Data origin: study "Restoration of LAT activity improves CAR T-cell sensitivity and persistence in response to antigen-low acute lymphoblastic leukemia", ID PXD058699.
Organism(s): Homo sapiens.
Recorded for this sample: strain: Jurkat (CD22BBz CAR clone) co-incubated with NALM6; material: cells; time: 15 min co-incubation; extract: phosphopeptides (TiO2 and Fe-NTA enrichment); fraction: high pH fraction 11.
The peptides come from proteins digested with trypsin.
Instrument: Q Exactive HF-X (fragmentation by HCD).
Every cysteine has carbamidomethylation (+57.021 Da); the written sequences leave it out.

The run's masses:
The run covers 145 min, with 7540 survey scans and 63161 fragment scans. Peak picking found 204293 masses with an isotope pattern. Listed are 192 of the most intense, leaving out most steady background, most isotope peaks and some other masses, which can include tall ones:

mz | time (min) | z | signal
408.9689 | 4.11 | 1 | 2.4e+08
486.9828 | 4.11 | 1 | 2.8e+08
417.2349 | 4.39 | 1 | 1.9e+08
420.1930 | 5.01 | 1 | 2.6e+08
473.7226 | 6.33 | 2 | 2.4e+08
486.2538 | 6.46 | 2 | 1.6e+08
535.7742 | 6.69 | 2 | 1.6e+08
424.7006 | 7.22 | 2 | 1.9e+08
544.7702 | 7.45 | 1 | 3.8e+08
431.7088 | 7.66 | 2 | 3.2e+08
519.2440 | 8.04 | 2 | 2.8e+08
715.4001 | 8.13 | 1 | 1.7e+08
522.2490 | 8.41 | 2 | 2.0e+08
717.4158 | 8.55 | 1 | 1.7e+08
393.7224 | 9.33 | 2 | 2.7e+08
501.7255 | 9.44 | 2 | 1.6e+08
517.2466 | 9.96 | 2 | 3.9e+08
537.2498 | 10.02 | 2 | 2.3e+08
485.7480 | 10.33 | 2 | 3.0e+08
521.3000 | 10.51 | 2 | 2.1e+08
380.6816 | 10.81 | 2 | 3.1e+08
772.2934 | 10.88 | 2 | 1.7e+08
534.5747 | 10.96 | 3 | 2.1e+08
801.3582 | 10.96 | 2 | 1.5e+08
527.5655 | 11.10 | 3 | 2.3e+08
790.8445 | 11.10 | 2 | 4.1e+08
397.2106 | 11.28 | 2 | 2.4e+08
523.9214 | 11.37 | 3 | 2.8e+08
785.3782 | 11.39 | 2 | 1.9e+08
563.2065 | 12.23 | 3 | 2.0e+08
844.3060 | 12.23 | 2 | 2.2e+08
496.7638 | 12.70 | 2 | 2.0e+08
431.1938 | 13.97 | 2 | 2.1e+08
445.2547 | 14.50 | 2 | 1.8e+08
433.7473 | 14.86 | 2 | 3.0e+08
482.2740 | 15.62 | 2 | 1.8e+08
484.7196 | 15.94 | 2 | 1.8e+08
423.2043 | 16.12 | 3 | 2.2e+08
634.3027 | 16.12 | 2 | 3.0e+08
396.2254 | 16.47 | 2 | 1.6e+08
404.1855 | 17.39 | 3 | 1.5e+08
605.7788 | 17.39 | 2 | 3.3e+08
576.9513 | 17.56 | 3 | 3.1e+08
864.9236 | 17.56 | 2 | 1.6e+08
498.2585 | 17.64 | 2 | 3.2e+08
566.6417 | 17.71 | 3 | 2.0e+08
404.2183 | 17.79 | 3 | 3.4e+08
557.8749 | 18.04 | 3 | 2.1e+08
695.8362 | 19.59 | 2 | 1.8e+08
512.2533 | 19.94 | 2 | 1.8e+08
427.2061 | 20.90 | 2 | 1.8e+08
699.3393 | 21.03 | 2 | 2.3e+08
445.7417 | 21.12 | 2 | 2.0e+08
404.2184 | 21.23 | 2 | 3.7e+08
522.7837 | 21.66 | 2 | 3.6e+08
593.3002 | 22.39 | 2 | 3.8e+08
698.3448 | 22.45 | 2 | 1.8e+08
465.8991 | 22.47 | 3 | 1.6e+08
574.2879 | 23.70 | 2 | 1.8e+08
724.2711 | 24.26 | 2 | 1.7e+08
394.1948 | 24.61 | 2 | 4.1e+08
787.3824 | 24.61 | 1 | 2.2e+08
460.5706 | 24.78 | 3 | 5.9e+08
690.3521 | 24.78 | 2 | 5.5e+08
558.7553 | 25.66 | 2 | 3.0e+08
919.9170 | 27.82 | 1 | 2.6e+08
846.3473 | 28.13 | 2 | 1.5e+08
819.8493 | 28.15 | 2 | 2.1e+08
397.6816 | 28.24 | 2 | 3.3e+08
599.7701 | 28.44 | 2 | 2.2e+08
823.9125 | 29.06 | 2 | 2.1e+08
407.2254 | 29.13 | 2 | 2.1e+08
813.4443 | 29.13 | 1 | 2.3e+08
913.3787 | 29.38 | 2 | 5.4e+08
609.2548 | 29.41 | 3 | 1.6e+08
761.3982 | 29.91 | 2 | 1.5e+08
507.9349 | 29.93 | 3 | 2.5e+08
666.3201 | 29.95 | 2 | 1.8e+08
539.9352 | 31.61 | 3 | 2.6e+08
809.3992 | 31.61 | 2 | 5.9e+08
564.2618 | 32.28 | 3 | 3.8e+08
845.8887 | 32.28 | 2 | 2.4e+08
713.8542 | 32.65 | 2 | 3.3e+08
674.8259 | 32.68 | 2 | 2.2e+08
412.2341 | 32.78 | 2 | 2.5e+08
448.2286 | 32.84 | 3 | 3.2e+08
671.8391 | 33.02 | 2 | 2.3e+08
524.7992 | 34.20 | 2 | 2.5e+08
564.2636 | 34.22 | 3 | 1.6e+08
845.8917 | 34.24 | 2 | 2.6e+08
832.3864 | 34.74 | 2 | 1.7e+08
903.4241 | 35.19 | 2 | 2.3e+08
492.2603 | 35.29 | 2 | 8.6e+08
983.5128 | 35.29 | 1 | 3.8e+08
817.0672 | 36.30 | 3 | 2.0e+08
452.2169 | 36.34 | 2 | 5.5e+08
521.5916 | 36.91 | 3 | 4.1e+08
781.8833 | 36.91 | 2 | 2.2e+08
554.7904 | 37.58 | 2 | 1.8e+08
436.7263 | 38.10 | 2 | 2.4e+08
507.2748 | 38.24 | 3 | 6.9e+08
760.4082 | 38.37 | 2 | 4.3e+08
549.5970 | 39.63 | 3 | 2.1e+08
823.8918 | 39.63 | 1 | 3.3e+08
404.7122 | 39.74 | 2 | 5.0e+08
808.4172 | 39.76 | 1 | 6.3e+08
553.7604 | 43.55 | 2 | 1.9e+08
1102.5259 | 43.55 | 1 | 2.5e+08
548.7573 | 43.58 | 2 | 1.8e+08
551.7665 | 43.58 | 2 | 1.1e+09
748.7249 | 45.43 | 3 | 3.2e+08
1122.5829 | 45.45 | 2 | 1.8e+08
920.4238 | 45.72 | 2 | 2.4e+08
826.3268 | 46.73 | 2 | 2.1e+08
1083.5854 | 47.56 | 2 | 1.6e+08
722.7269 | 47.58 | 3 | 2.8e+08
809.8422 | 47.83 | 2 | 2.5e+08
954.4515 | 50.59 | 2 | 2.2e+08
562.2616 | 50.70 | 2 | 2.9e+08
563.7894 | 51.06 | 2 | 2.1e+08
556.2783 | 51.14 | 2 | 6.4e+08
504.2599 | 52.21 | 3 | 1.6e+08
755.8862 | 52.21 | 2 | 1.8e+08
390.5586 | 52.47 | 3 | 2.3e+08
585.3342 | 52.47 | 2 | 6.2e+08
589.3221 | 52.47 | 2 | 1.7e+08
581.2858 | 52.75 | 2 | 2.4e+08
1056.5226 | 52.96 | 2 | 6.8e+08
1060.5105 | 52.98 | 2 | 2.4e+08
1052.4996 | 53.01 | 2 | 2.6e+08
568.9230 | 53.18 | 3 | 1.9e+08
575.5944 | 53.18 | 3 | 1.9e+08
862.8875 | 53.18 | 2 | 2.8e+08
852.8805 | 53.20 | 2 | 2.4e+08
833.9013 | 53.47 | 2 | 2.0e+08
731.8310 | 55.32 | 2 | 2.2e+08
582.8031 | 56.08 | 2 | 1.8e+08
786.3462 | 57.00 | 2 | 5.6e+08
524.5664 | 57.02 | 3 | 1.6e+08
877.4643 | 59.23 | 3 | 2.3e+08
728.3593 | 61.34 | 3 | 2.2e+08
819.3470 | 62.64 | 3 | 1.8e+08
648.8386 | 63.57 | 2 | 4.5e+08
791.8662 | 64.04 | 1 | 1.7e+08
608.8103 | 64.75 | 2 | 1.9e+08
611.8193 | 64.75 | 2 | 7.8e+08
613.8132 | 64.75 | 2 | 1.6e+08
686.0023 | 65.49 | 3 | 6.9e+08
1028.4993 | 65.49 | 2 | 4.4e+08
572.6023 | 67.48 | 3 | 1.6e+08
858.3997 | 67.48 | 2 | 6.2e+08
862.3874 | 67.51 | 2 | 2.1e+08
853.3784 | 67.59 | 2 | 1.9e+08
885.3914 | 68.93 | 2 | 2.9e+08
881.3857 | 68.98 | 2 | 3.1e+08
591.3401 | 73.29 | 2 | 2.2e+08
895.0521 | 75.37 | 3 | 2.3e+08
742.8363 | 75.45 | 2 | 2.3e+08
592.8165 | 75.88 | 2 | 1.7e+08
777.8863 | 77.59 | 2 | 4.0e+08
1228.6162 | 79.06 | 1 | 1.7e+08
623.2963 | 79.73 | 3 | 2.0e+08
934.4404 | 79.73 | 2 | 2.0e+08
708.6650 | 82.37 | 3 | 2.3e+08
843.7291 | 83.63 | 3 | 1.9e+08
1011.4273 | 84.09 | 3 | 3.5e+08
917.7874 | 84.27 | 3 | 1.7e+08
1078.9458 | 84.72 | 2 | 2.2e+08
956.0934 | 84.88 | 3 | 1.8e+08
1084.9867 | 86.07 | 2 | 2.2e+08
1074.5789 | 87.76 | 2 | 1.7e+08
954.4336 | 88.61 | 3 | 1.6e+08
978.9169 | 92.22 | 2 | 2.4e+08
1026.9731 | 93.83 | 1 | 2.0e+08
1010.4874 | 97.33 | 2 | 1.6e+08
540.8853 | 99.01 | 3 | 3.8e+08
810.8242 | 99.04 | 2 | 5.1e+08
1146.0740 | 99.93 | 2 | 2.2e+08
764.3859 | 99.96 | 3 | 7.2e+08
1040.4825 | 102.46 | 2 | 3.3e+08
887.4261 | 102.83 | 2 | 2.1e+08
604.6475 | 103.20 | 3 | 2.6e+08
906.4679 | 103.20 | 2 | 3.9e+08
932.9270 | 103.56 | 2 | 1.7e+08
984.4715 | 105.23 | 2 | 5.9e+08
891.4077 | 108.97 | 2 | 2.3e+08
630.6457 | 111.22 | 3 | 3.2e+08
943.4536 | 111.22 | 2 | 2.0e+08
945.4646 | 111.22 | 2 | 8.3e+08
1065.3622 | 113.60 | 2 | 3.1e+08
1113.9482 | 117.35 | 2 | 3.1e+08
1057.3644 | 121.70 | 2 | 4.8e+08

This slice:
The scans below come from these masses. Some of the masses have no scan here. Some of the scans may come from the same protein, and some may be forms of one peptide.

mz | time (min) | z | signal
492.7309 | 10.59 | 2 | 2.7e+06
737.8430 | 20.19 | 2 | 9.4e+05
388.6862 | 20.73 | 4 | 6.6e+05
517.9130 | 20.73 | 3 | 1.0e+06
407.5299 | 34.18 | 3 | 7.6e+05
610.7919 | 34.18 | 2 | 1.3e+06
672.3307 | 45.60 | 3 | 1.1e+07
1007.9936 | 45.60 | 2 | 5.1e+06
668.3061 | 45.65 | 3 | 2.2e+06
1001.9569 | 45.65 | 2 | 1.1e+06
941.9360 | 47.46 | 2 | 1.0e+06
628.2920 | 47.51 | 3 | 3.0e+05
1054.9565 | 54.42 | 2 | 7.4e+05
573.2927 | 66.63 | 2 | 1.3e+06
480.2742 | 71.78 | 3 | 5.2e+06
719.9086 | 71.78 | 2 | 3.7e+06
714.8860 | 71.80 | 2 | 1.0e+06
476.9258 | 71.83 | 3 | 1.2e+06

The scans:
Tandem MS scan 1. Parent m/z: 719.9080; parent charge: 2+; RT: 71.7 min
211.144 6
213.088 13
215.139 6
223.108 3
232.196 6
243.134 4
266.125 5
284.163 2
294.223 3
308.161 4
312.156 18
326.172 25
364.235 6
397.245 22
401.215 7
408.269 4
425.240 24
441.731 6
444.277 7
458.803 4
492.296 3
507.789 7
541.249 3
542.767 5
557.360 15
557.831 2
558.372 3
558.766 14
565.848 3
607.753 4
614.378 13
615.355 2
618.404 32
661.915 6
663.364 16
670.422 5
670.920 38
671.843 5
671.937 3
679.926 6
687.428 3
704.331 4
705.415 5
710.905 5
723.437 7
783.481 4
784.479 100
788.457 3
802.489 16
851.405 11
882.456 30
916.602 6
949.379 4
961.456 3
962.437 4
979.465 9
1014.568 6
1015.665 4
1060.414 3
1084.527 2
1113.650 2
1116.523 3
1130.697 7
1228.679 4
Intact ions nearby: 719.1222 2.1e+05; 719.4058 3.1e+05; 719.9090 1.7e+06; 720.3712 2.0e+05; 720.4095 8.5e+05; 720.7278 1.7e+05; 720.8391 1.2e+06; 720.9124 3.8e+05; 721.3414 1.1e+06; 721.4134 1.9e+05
Annotated peaks: [(294.223, "y2"), (408.269, "y3"), (618.404, "y5"), (882.456, "y7"), (441.731, "y7^2+"), (1014.568, "y8"), (507.789, "y8^2+"), (1113.650, "y9"), (1228.679, "y10"), (663.364, "y11^2+"), (211.144, "b2"), (326.172, "b3"), (425.240, "b4"), (557.360, "b5"), (687.428, "y6-H3PO4"), (784.479, "y7-H3PO4"), (916.602, "y8-H3PO4"), (458.803, "y8-H3PO4^2+"), (1015.665, "y9-H3PO4"), (1130.697, "y10-H3PO4"), (565.848, "y10-H3PO4^2+"), (614.378, "y11-H3PO4^2+"), (308.161, "b3-H2O"), (723.437, "b7-H3PO4"), (397.245, "a4"), (670.920, "precursor-H3PO4^2+"), (710.905, "precursor-H2O^2+"), (213.088, "PD internal"), (232.196, "VK(+4) internal"), (312.156, "PDV internal"), (444.277, "PDVK(+4) internal")]
Possible peptides:
#1 LPDVK(+4)PS(ph)PINLR(+6) (confidence 0.99)
Source protein: BCLAF1 and THRAP3 family member 3 (BCLAF3, A2AJT9)

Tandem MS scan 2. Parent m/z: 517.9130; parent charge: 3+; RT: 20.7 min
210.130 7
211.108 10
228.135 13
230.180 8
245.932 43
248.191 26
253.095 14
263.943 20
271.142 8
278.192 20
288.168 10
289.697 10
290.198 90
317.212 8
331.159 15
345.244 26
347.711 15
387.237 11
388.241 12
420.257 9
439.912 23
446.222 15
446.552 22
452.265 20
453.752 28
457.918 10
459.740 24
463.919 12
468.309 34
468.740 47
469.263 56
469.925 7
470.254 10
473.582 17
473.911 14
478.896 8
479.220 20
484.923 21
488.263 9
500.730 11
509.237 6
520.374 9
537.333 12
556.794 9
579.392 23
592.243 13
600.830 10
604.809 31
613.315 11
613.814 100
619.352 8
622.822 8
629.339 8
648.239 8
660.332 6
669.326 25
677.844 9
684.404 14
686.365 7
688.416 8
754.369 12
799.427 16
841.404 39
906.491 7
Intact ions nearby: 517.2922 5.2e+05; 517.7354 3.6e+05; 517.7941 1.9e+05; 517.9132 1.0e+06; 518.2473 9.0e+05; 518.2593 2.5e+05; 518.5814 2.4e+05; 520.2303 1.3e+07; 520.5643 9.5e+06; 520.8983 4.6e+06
Annotated peaks: [(579.392, "y4"), (290.198, "y4^2+"), (347.711, "y5^2+"), (906.491, "y7"), (453.752, "y7^2+"), (228.135, "b2"), (488.263, "y8-H3PO4^2+"), (556.794, "y9-H3PO4^2+"), (613.814, "y11-H3PO4^2+"), (677.844, "y12-H3PO4^2+"), (211.108, "b2-NH3")]
Possible peptides:
#1 VQGGHS(ph)PDDHR(+6)VR(+6) (confidence 0.99)
Source protein: BCLAF1 and THRAP3 family member 3 (BCLAF3, A2AJT9)

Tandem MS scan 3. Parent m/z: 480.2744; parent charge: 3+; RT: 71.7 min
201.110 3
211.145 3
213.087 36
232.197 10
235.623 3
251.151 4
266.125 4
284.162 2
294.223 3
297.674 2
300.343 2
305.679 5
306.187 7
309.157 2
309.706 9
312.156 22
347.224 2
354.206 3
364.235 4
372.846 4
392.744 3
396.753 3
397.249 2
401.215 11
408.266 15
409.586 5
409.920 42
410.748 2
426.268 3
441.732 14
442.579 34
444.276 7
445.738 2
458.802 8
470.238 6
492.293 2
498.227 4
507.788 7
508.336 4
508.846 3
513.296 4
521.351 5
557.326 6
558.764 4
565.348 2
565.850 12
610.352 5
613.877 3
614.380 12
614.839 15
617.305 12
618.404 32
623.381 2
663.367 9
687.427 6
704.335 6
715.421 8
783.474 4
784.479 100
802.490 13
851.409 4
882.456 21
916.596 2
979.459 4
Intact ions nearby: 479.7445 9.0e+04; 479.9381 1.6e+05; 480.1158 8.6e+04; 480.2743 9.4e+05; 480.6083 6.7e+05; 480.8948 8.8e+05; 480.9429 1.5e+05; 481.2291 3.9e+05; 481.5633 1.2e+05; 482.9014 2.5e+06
The same neutral mass as scan 1, at another charge and at about the same time. Shared peaks include scan 1's b2, y2, y3, y5, y7, y7^2+, y8^2+ and y11^2+.
Annotated peaks: [(294.223, "y2"), (408.266, "y3"), (521.351, "y4"), (618.404, "y5"), (309.706, "y5^2+"), (882.456, "y7"), (441.732, "y7^2+"), (507.788, "y8^2+"), (557.326, "y9^2+"), (614.839, "y10^2+"), (663.367, "y11^2+"), (442.579, "y11^3+"), (211.145, "b2"), (687.427, "y6-H3PO4"), (784.479, "y7-H3PO4"), (392.744, "y7-H3PO4^2+"), (916.596, "y8-H3PO4"), (458.802, "y8-H3PO4^2+"), (508.336, "y9-H3PO4^2+"), (565.850, "y10-H3PO4^2+"), (614.380, "y11-H3PO4^2+"), (410.748, "b8-H3PO4^2+"), (213.087, "PD internal"), (232.197, "VK(+4) internal"), (312.156, "PDV internal"), (347.224, "DVK(+4) internal"), (444.276, "PDVK(+4) internal")]
Possible peptides:
#1 LPDVK(+4)PS(ph)PINLR(+6) (confidence 0.99)
Source protein: BCLAF1 and THRAP3 family member 3 (BCLAF3, A2AJT9)

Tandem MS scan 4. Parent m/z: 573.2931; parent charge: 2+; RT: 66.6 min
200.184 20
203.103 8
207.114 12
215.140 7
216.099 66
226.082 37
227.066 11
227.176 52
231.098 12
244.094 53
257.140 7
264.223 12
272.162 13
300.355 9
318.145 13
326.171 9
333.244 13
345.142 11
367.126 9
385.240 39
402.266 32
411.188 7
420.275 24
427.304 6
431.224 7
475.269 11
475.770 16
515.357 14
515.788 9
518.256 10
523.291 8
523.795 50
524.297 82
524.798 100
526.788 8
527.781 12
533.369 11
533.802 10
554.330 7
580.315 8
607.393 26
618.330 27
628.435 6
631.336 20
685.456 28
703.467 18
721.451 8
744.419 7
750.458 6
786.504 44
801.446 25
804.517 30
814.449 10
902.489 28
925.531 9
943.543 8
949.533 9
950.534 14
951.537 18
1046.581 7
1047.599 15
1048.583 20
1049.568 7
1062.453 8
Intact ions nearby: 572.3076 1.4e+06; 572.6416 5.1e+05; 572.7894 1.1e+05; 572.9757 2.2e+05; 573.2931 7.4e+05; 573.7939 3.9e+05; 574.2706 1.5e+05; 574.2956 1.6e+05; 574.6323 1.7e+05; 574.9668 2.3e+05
Annotated peaks: [(264.223, "y2"), (431.224, "y3"), (518.256, "y4"), (631.336, "y5"), (744.419, "y6"), (801.446, "y7"), (902.489, "y8"), (244.094, "b2"), (345.142, "b3"), (333.244, "y3-H3PO4"), (420.275, "y4-H3PO4"), (533.369, "y5-H3PO4"), (703.467, "y7-H3PO4"), (804.517, "y8-H3PO4"), (226.082, "b2-H2O"), (227.066, "b2-NH3"), (216.099, "a2"), (272.162, "TGL internal")]
Possible peptides:
#1 NETGLLSS(ph)IK(+4) (confidence 0.90)
#2 NETGLLS(ph)SIK(+4) (confidence 0.05)
Source protein: CTD small phosphatase-like protein 2 (CTDSPL2, Q05D32)

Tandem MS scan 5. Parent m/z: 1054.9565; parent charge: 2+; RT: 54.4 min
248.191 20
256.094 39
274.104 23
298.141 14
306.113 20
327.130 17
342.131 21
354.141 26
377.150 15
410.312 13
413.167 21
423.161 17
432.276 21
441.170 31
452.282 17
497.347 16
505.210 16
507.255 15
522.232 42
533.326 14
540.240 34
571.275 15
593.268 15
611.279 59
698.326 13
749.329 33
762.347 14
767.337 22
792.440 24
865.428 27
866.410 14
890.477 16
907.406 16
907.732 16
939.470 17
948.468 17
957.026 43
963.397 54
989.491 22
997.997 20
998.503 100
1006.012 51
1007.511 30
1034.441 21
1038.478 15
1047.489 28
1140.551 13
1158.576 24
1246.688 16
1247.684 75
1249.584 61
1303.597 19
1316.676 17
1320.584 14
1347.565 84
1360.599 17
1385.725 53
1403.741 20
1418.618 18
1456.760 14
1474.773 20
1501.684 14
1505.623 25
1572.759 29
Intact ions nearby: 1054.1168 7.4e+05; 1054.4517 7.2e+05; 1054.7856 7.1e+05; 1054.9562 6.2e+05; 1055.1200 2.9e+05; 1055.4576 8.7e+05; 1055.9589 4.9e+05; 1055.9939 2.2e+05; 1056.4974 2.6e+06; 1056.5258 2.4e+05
Annotated peaks: [(452.282, "y4"), (963.397, "y8"), (1034.441, "y9"), (1347.565, "y12"), (1505.623, "y14"), (762.347, "b8"), (865.428, "y8-H3PO4"), (1249.584, "y12-H3PO4")]
Possible peptides:
#1 VASM(ox)AQSAPSEAPSCS(ph)PFGK(+4) (confidence 0.80)
#2 VASM(ox)AQSAPSEAPS(ph)CSPFGK(+4) (confidence 0.05)
Source protein: 55 kDa erythrocyte membrane protein (MPP1, Q00013)

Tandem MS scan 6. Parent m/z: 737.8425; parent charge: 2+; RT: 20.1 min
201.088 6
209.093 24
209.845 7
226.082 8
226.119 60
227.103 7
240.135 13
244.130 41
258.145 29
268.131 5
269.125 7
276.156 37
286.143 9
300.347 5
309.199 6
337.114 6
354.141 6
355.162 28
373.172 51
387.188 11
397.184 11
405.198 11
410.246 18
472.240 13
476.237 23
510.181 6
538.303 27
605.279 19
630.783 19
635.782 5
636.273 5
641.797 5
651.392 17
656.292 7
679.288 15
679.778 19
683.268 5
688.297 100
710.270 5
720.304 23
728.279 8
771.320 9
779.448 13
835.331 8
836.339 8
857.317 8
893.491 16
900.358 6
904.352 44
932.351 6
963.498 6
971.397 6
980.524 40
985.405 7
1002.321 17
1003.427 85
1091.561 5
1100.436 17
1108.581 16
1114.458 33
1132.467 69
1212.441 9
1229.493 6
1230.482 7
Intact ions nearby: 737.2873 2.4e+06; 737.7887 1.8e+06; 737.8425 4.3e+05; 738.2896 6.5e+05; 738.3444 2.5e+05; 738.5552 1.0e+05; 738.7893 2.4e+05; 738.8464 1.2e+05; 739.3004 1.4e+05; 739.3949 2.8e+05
Annotated peaks: [(309.199, "y2"), (410.246, "y3"), (538.303, "y4"), (651.392, "y5"), (779.448, "y6"), (893.491, "y7"), (980.524, "y8"), (1108.581, "y9"), (963.498, "y8-NH3"), (1091.561, "y9-NH3"), (269.125, "b3-H3PO4"), (397.184, "b4-H3PO4")]
Possible peptides:
#1 AS(ph)QQSNQIQTQR(+6) (confidence 0.99)
Source protein: CTD small phosphatase-like protein 2 (CTDSPL2, Q05D32)

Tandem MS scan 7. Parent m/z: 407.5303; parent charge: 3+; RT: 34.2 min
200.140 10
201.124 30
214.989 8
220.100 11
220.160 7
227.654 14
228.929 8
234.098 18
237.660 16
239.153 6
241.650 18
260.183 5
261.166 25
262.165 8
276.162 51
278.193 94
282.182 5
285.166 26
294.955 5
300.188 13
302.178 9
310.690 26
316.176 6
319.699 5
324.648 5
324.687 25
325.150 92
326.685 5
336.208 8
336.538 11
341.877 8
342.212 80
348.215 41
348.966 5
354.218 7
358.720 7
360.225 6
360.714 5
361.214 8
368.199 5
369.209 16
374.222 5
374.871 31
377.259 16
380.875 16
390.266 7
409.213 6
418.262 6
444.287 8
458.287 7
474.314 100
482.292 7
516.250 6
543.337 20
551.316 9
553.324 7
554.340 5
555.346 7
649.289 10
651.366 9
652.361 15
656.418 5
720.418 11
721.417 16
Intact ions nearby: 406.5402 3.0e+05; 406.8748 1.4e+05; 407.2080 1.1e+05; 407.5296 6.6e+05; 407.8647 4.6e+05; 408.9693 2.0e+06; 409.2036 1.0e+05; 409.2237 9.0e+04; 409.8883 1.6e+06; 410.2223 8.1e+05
Annotated peaks: [(278.193, "y2"), (377.259, "y3"), (474.314, "y4"), (237.660, "y4^2+"), (300.188, "b2"), (234.098, "b3^2+"), (260.183, "y2-H2O"), (261.166, "y2-NH3"), (543.337, "y5-H3PO4"), (656.418, "y6-H3PO4"), (369.209, "b3-H3PO4"), (482.292, "b4-H3PO4"), (241.650, "b4-H3PO4^2+"), (649.289, "b5-H3PO4"), (325.150, "b5-H3PO4^2+"), (374.871, "precursor-H3PO4^3+")]
Possible peptides:
#1 HR(+6)S(ph)LS(ph)PVPR(+6) (confidence 0.99)
Source protein: BCLAF1 and THRAP3 family member 3 (BCLAF3, A2AJT9)

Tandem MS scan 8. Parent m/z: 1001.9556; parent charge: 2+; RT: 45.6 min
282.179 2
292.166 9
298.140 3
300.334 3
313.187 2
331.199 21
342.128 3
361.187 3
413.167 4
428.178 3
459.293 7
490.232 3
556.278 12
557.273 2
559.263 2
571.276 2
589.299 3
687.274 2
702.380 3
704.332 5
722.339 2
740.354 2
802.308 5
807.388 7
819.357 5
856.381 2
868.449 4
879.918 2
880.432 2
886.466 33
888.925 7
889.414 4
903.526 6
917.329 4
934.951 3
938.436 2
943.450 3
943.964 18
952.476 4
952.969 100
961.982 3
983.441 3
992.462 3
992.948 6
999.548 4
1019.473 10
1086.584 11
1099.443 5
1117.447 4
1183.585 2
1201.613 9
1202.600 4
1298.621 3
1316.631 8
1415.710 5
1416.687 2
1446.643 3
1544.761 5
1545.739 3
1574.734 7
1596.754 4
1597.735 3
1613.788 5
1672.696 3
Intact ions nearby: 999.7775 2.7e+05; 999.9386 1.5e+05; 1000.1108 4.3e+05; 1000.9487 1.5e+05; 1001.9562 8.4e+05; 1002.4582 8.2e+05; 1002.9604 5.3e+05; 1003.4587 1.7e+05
Annotated peaks: [(331.199, "y3"), (459.293, "y4"), (702.380, "y7"), (886.466, "y9"), (999.548, "y10"), (1086.584, "y11"), (1201.613, "y12"), (1316.631, "y13"), (1415.710, "y14"), (1544.761, "y15"), (856.381, "y16^2+"), (292.166, "b2"), (687.274, "b5"), (802.308, "b6"), (917.329, "b7"), (1117.447, "b9"), (1672.696, "b15"), (313.187, "y3-H2O"), (868.449, "y9-H2O"), (1183.585, "y12-H2O"), (1298.621, "y13-H2O"), (1613.788, "y16-H3PO4"), (807.388, "y16-H3PO4^2+"), (888.925, "y17-H3PO4^2+"), (361.187, "b3-H3PO4"), (490.232, "b4-H3PO4"), (589.299, "b5-H3PO4"), (704.332, "b6-H3PO4"), (819.357, "b7-H3PO4"), (1019.473, "b9-H3PO4"), (1099.443, "b9-H2O"), (1446.643, "b14-H3PO4"), (1574.734, "b15-H3PO4"), (879.918, "b17-H3PO4^2+"), (952.969, "precursor-H3PO4^2+"), (992.948, "precursor-H2O^2+"), (428.178, "PSGGE internal"), (556.278, "PSGGEK internal")]
Possible peptides:
#1 KYS(ph)EVDDSLPSGGEKPSK (confidence 0.99)
Source protein: CTD small phosphatase-like protein 2 (CTDSPL2, Q05D32)

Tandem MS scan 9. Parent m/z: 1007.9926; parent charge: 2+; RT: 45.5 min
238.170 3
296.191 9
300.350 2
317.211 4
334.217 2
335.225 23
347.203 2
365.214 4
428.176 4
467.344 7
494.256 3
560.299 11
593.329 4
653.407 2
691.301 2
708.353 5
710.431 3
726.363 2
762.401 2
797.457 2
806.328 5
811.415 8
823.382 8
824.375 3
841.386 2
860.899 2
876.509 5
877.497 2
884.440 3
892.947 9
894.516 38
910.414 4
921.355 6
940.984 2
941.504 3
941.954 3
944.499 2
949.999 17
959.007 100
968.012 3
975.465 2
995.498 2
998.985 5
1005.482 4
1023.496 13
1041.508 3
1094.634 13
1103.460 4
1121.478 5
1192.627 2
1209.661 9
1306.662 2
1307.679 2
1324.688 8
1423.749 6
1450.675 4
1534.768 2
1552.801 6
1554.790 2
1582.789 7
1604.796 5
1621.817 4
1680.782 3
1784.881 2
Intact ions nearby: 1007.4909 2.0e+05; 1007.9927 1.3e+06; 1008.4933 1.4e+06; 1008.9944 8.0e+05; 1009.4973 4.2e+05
Annotated peaks: [(238.170, "y2"), (335.225, "y3"), (467.344, "y4"), (653.407, "y6"), (710.431, "y7"), (797.457, "y8"), (894.516, "y9"), (1094.634, "y11"), (1209.661, "y12"), (1324.688, "y13"), (1423.749, "y14"), (1552.801, "y15"), (296.191, "b2"), (691.301, "b5"), (806.328, "b6"), (921.355, "b7"), (1121.478, "b9"), (1680.782, "b15"), (317.211, "y3-H2O"), (876.509, "y9-H2O"), (877.497, "y9-NH3"), (1192.627, "y12-NH3"), (1306.662, "y13-H2O"), (1621.817, "y16-H3PO4"), (811.415, "y16-H3PO4^2+"), (1784.881, "y17-H3PO4"), (892.947, "y17-H3PO4^2+"), (365.214, "b3-H3PO4"), (494.256, "b4-H3PO4"), (593.329, "b5-H3PO4"), (708.353, "b6-H3PO4"), (823.382, "b7-H3PO4"), (910.414, "b8-H3PO4"), (1023.496, "b9-H3PO4"), (1103.460, "b9-H2O"), (1450.675, "b14-H3PO4"), (1582.789, "b15-H3PO4"), (959.007, "precursor-H3PO4^2+"), (998.985, "precursor-H2O^2+"), (428.176, "PSGGE internal"), (560.299, "PSGGEK(+4) internal")]
Possible peptides:
#1 K(+4)YS(ph)EVDDSLPSGGEK(+4)PSK(+4) (confidence 0.99)
Source protein: CTD small phosphatase-like protein 2 (CTDSPL2, Q05D32)

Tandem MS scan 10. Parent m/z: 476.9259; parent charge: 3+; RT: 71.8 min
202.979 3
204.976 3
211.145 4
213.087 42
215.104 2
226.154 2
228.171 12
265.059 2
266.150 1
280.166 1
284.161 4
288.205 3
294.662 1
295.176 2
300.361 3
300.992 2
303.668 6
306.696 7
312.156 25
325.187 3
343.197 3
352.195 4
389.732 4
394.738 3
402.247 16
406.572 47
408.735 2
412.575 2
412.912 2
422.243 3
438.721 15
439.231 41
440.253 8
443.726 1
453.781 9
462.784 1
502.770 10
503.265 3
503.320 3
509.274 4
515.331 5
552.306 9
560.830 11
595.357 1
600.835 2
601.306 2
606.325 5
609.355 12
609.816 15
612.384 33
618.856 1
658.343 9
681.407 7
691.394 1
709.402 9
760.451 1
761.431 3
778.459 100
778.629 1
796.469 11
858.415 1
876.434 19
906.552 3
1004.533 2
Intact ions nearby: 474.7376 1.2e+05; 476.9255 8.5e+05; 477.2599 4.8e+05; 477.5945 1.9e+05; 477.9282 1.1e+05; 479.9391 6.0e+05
Relative to scan 3, the neutral mass is about 10.05 Da lighter. Shared peaks include scan 3's b2. Shifted by that mass, divided by the ion's charge: scan 3's y8^2+ to 502.770, y9^2+ to 552.306, y10^2+ to 609.816, y11^2+ to 658.343, y11^3+ to 439.231.
Annotated peaks: [(288.205, "y2"), (402.247, "y3"), (515.331, "y4"), (612.384, "y5"), (306.696, "y5^2+"), (876.434, "y7"), (438.721, "y7^2+"), (1004.533, "y8"), (502.770, "y8^2+"), (552.306, "y9^2+"), (609.816, "y10^2+"), (658.343, "y11^2+"), (439.231, "y11^3+"), (211.145, "b2"), (595.357, "y5-NH3"), (681.407, "y6-H3PO4"), (778.459, "y7-H3PO4"), (389.732, "y7-H3PO4^2+"), (906.552, "y8-H3PO4"), (453.781, "y8-H3PO4^2+"), (503.320, "y9-H3PO4^2+"), (560.830, "y10-H3PO4^2+"), (601.306, "y10-NH3^2+"), (609.355, "y11-H3PO4^2+"), (408.735, "b8-H3PO4^2+"), (213.087, "PD internal"), (215.104, "DV internal"), (226.154, "KP internal"), (228.171, "VK internal"), (265.059, "PS(ph) internal"), (312.156, "PDV internal"), (325.187, "PIN internal"), (343.197, "DVK internal"), (440.253, "PDVK internal")]
Possible peptides:
#1 LPDVKPS(ph)PINLR (confidence 0.99)
Source protein: BCLAF1 and THRAP3 family member 3 (BCLAF3, A2AJT9)

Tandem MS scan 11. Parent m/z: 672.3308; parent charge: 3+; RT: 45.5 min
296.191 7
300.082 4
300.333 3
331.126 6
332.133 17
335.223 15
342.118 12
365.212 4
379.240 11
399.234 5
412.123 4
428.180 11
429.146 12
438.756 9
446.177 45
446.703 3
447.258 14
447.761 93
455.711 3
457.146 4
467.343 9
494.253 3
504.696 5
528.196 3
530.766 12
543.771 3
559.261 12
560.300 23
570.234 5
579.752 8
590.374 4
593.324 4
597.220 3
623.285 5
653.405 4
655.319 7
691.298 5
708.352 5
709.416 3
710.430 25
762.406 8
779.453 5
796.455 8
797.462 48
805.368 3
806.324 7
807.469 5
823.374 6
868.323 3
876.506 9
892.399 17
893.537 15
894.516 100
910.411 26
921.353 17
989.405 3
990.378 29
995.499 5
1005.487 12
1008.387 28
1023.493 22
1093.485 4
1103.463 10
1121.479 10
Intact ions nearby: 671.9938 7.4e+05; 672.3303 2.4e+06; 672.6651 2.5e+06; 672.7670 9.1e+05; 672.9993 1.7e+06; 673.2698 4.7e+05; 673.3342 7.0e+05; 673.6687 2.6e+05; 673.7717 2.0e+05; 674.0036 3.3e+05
The same neutral mass as scan 9, in a different charge state and at about the same time. The peaks in common include scan 9's b7, b9, y3, y4, y6, y7, y8 and y9.
Annotated peaks: [(335.223, "y3"), (467.343, "y4"), (653.405, "y6"), (710.430, "y7"), (797.462, "y8"), (399.234, "y8^2+"), (894.516, "y9"), (447.761, "y9^2+"), (296.191, "b2"), (691.298, "b5"), (806.324, "b6"), (921.353, "b7"), (1008.387, "b8"), (504.696, "b8^2+"), (1121.479, "b9"), (779.453, "y8-H2O"), (876.506, "y9-H2O"), (438.756, "y9-H2O^2+"), (365.212, "b3-H3PO4"), (494.253, "b4-H3PO4"), (593.324, "b5-H3PO4"), (708.352, "b6-H3PO4"), (823.374, "b7-H3PO4"), (910.411, "b8-H3PO4"), (990.378, "b8-H2O"), (455.711, "b8-H3PO4^2+"), (1023.493, "b9-H3PO4"), (1103.463, "b9-H2O"), (331.126, "SGGE internal"), (428.180, "PSGGE internal"), (560.300, "PSGGEK(+4) internal")]
Possible peptides:
#1 K(+4)YS(ph)EVDDSLPSGGEK(+4)PSK(+4) (confidence 0.99)
Source protein: CTD small phosphatase-like protein 2 (CTDSPL2, Q05D32)

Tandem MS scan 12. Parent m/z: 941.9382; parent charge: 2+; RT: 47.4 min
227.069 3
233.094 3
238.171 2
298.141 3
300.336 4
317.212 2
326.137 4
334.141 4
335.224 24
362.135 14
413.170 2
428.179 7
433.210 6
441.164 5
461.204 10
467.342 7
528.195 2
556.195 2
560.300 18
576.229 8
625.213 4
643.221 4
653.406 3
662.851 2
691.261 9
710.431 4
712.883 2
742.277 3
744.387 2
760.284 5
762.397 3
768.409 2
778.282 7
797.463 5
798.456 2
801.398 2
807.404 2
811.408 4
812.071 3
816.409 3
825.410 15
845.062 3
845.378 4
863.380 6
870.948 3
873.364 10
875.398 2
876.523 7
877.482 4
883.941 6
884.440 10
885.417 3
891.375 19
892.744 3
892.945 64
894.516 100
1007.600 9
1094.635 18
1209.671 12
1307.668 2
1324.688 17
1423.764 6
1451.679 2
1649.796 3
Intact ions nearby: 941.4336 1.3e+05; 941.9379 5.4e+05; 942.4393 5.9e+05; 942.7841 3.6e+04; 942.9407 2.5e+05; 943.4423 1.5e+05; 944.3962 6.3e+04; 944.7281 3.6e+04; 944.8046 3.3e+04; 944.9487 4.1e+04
Against scan 11, this peptide measures about 132.11 Da lighter. Shared peaks include that scan's y3, y4, y6, y7, y8 and y9.
Annotated peaks: [(238.171, "y2"), (335.224, "y3"), (467.342, "y4"), (653.406, "y6"), (710.431, "y7"), (797.463, "y8"), (894.516, "y9"), (1007.600, "y10"), (1094.635, "y11"), (1209.671, "y12"), (1324.688, "y13"), (662.851, "y13^2+"), (1423.764, "y14"), (317.212, "y3-H2O"), (877.482, "y9-NH3"), (1307.668, "y13-NH3"), (811.408, "y16-H3PO4^2+"), (233.094, "b2-H3PO4"), (362.135, "b3-H3PO4"), (461.204, "b4-H3PO4"), (576.229, "b5-H3PO4"), (691.261, "b6-H3PO4"), (891.375, "b8-H3PO4"), (892.945, "precursor-H3PO4^2+"), (428.179, "PSGGE internal"), (560.300, "PSGGEK(+4) internal")]
Possible peptides:
#1 YS(ph)EVDDSLPSGGEK(+4)PSK(+4) (confidence 0.99)
Source protein: CTD small phosphatase-like protein 2 (CTDSPL2, Q05D32)

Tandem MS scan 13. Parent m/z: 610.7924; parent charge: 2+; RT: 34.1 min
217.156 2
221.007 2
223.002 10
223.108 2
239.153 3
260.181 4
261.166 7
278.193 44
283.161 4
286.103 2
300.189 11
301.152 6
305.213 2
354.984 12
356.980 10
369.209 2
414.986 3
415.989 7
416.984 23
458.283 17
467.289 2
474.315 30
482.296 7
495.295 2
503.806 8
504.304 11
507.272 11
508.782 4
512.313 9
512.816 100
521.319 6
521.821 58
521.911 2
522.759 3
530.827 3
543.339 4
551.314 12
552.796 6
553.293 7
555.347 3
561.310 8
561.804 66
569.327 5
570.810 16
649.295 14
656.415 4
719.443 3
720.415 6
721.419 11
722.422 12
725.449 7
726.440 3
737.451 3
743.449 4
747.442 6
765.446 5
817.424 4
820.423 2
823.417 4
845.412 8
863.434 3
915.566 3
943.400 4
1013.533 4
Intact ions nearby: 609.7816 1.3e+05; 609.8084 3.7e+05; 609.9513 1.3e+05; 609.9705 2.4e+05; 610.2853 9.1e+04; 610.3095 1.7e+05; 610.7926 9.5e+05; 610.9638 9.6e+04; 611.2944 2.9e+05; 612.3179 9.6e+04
Same neutral mass as scan 7, in a different charge state and at about the same time. Recurring here: that scan's b2, y2 and y4.
Annotated peaks: [(278.193, "y2"), (474.315, "y4"), (300.189, "b2"), (943.400, "b7"), (260.181, "y2-H2O"), (261.166, "y2-NH3"), (543.339, "y5-H3PO4"), (656.415, "y6-H3PO4"), (823.417, "y7-H3PO4"), (283.161, "b2-NH3"), (369.209, "b3-H3PO4"), (482.296, "b4-H3PO4"), (649.295, "b5-H3PO4"), (845.412, "b7-H3PO4"), (561.804, "precursor-H3PO4^2+")]
Possible peptides:
#1 HR(+6)S(ph)LS(ph)PVPR(+6) (confidence 0.99)
Source protein: BCLAF1 and THRAP3 family member 3 (BCLAF3, A2AJT9)

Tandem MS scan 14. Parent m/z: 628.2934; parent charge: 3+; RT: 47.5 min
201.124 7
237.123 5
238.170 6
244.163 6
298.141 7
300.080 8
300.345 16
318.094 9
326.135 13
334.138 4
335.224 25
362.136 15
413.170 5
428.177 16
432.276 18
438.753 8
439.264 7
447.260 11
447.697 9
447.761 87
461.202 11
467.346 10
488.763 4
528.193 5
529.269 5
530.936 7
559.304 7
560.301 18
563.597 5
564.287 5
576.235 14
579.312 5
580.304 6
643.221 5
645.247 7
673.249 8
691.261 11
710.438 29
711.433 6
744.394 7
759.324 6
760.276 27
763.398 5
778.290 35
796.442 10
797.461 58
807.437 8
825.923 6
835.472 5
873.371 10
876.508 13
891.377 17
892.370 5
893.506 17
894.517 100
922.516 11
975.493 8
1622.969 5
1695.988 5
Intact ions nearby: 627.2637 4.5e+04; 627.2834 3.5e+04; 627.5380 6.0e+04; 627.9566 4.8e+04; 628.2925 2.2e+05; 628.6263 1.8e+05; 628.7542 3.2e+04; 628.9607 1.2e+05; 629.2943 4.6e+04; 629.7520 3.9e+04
The same neutral mass as scan 12, in a different charge state and at about the same time. Shared peaks include that scan's y2, y3, y4, y7, y8 and y9.
Annotated peaks: [(238.170, "y2"), (335.224, "y3"), (467.346, "y4"), (710.438, "y7"), (797.461, "y8"), (894.517, "y9"), (447.761, "y9^2+"), (876.508, "y9-H2O"), (438.753, "y9-H2O^2+"), (362.136, "b3-H3PO4"), (461.202, "b4-H3PO4"), (576.235, "b5-H3PO4"), (691.261, "b6-H3PO4"), (778.290, "b7-H3PO4"), (891.377, "b8-H3PO4"), (201.124, "SL internal"), (318.094, "DDS internal"), (428.177, "PSGGE internal"), (560.301, "PSGGEK(+4) internal")]
Possible peptides:
#1 YS(ph)EVDDSLPSGGEK(+4)PSK(+4) (confidence 0.85)
#2 YSEVDDS(ph)LPSGGEK(+4)PSK(+4) (confidence 0.05)
Source protein: CTD small phosphatase-like protein 2 (CTDSPL2, Q05D32)

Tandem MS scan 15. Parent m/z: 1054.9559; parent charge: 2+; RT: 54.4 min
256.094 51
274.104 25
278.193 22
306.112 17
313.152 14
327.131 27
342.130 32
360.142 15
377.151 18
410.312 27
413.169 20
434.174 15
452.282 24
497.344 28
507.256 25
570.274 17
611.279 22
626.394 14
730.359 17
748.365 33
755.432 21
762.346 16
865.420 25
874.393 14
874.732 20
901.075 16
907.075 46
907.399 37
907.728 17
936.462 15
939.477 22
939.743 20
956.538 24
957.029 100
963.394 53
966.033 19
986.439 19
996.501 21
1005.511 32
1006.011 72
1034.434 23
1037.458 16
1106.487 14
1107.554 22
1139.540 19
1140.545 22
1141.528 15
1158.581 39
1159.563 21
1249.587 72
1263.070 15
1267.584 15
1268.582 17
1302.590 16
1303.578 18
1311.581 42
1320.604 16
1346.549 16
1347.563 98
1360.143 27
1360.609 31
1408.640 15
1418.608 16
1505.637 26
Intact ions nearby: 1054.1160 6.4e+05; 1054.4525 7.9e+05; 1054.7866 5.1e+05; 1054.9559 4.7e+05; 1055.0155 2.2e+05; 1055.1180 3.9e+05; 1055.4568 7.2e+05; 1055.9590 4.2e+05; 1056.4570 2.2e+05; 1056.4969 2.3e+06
Annotated peaks: [(452.282, "y4"), (963.394, "y8"), (1034.434, "y9"), (1347.563, "y12"), (1418.608, "y13"), (1505.637, "y14"), (762.346, "b8"), (865.420, "y8-H3PO4"), (936.462, "y9-H3PO4"), (1249.587, "y12-H3PO4"), (306.112, "ASM(ox) internal"), (377.151, "ASM(ox)A internal"), (434.174, "SM(ox)AQ internal")]
Possible peptides:
#1 VASM(ox)AQSAPSEAPSCS(ph)PFGK(+4) (confidence 0.85)
#2 VASM(ox)AQSAPSEAPS(ph)CSPFGK(+4) (confidence 0.05)
Source protein: 55 kDa erythrocyte membrane protein (MPP1, Q00013)

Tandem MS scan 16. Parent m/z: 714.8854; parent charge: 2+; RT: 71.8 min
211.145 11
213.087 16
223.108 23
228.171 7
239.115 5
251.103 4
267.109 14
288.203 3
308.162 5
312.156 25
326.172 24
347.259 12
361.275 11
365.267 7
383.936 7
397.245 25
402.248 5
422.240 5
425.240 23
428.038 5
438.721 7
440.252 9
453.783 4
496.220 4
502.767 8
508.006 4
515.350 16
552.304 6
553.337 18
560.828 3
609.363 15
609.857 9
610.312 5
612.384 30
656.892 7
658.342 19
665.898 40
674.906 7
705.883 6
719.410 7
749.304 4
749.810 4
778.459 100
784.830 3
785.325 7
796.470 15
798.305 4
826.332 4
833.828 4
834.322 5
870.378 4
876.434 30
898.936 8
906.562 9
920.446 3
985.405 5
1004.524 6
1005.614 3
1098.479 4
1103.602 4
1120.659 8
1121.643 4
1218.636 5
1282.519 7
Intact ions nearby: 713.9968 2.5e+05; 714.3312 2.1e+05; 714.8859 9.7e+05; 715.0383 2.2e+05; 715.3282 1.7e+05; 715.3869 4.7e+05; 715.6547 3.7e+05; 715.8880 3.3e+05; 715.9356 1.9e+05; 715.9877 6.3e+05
The same neutral mass as scan 10, at another charge and at about the same time. Recurring here: scan 10's y3, y5, y7, y7^2+, y8, y8^2+, y9^2+ and y11^2+.
Annotated peaks: [(288.203, "y2"), (402.248, "y3"), (612.384, "y5"), (876.434, "y7"), (438.721, "y7^2+"), (1004.524, "y8"), (502.767, "y8^2+"), (1103.602, "y9"), (552.304, "y9^2+"), (1218.636, "y10"), (658.342, "y11^2+"), (211.145, "b2"), (326.172, "b3"), (425.240, "b4"), (553.337, "b5"), (778.459, "y7-H3PO4"), (906.562, "y8-H3PO4"), (453.783, "y8-H3PO4^2+"), (1005.614, "y9-H3PO4"), (1120.659, "y10-H3PO4"), (560.828, "y10-H3PO4^2+"), (609.363, "y11-H3PO4^2+"), (308.162, "b3-H2O"), (719.410, "b7-H3PO4"), (397.245, "a4"), (665.898, "precursor-H3PO4^2+"), (705.883, "precursor-H2O^2+"), (213.087, "PD internal"), (228.171, "VK internal"), (312.156, "PDV internal"), (440.252, "PDVK internal")]
Possible peptides:
#1 LPDVKPS(ph)PINLR (confidence 0.99)
Source protein: BCLAF1 and THRAP3 family member 3 (BCLAF3, A2AJT9)

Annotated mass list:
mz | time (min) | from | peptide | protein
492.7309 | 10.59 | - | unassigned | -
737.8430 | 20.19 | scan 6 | AS(ph)QQSNQIQTQR(+6) | CTDSPL2
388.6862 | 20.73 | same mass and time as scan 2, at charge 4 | VQGGHS(ph)PDDHR(+6)VR(+6) | BCLAF3
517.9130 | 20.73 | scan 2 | VQGGHS(ph)PDDHR(+6)VR(+6) | BCLAF3
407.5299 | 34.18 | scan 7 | HR(+6)S(ph)LS(ph)PVPR(+6) | BCLAF3
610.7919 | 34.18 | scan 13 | HR(+6)S(ph)LS(ph)PVPR(+6) | BCLAF3
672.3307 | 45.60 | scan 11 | K(+4)YS(ph)EVDDSLPSGGEK(+4)PSK(+4) | CTDSPL2
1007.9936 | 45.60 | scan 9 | K(+4)YS(ph)EVDDSLPSGGEK(+4)PSK(+4) | CTDSPL2
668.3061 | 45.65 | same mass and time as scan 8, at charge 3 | KYS(ph)EVDDSLPSGGEKPSK | CTDSPL2
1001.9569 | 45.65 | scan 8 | KYS(ph)EVDDSLPSGGEKPSK | CTDSPL2
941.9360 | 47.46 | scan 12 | YS(ph)EVDDSLPSGGEK(+4)PSK(+4) | CTDSPL2
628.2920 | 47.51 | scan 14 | YS(ph)EVDDSLPSGGEK(+4)PSK(+4) (site uncertain) | CTDSPL2
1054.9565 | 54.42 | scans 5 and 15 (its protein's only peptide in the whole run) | VASM(ox)AQSAPSEAPSCS(ph)PFGK(+4) (site uncertain) | MPP1 (rests on one peptide)
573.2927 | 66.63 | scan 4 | NETGLLSS(ph)IK(+4) (site uncertain) | CTDSPL2
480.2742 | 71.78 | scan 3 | LPDVK(+4)PS(ph)PINLR(+6) | BCLAF3
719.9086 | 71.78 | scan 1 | LPDVK(+4)PS(ph)PINLR(+6) | BCLAF3
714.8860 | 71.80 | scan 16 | LPDVKPS(ph)PINLR | BCLAF3
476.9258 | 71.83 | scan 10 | LPDVKPS(ph)PINLR | BCLAF3

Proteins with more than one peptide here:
- Scans 1, 2, 3, 7, 10, 13 and 16: 3 peptides of BCLAF1 and THRAP3 family member 3 (BCLAF3, A2AJT9). These scans cover residues 13-21, 134-146 and 396-407 of its 711 residues.
- Scans 4, 6, 8, 9, 11, 12 and 14: 4 peptides of CTD small phosphatase-like protein 2 (CTDSPL2, Q05D32). These scans cover residues 8-19 and 26-53 of its 466 residues.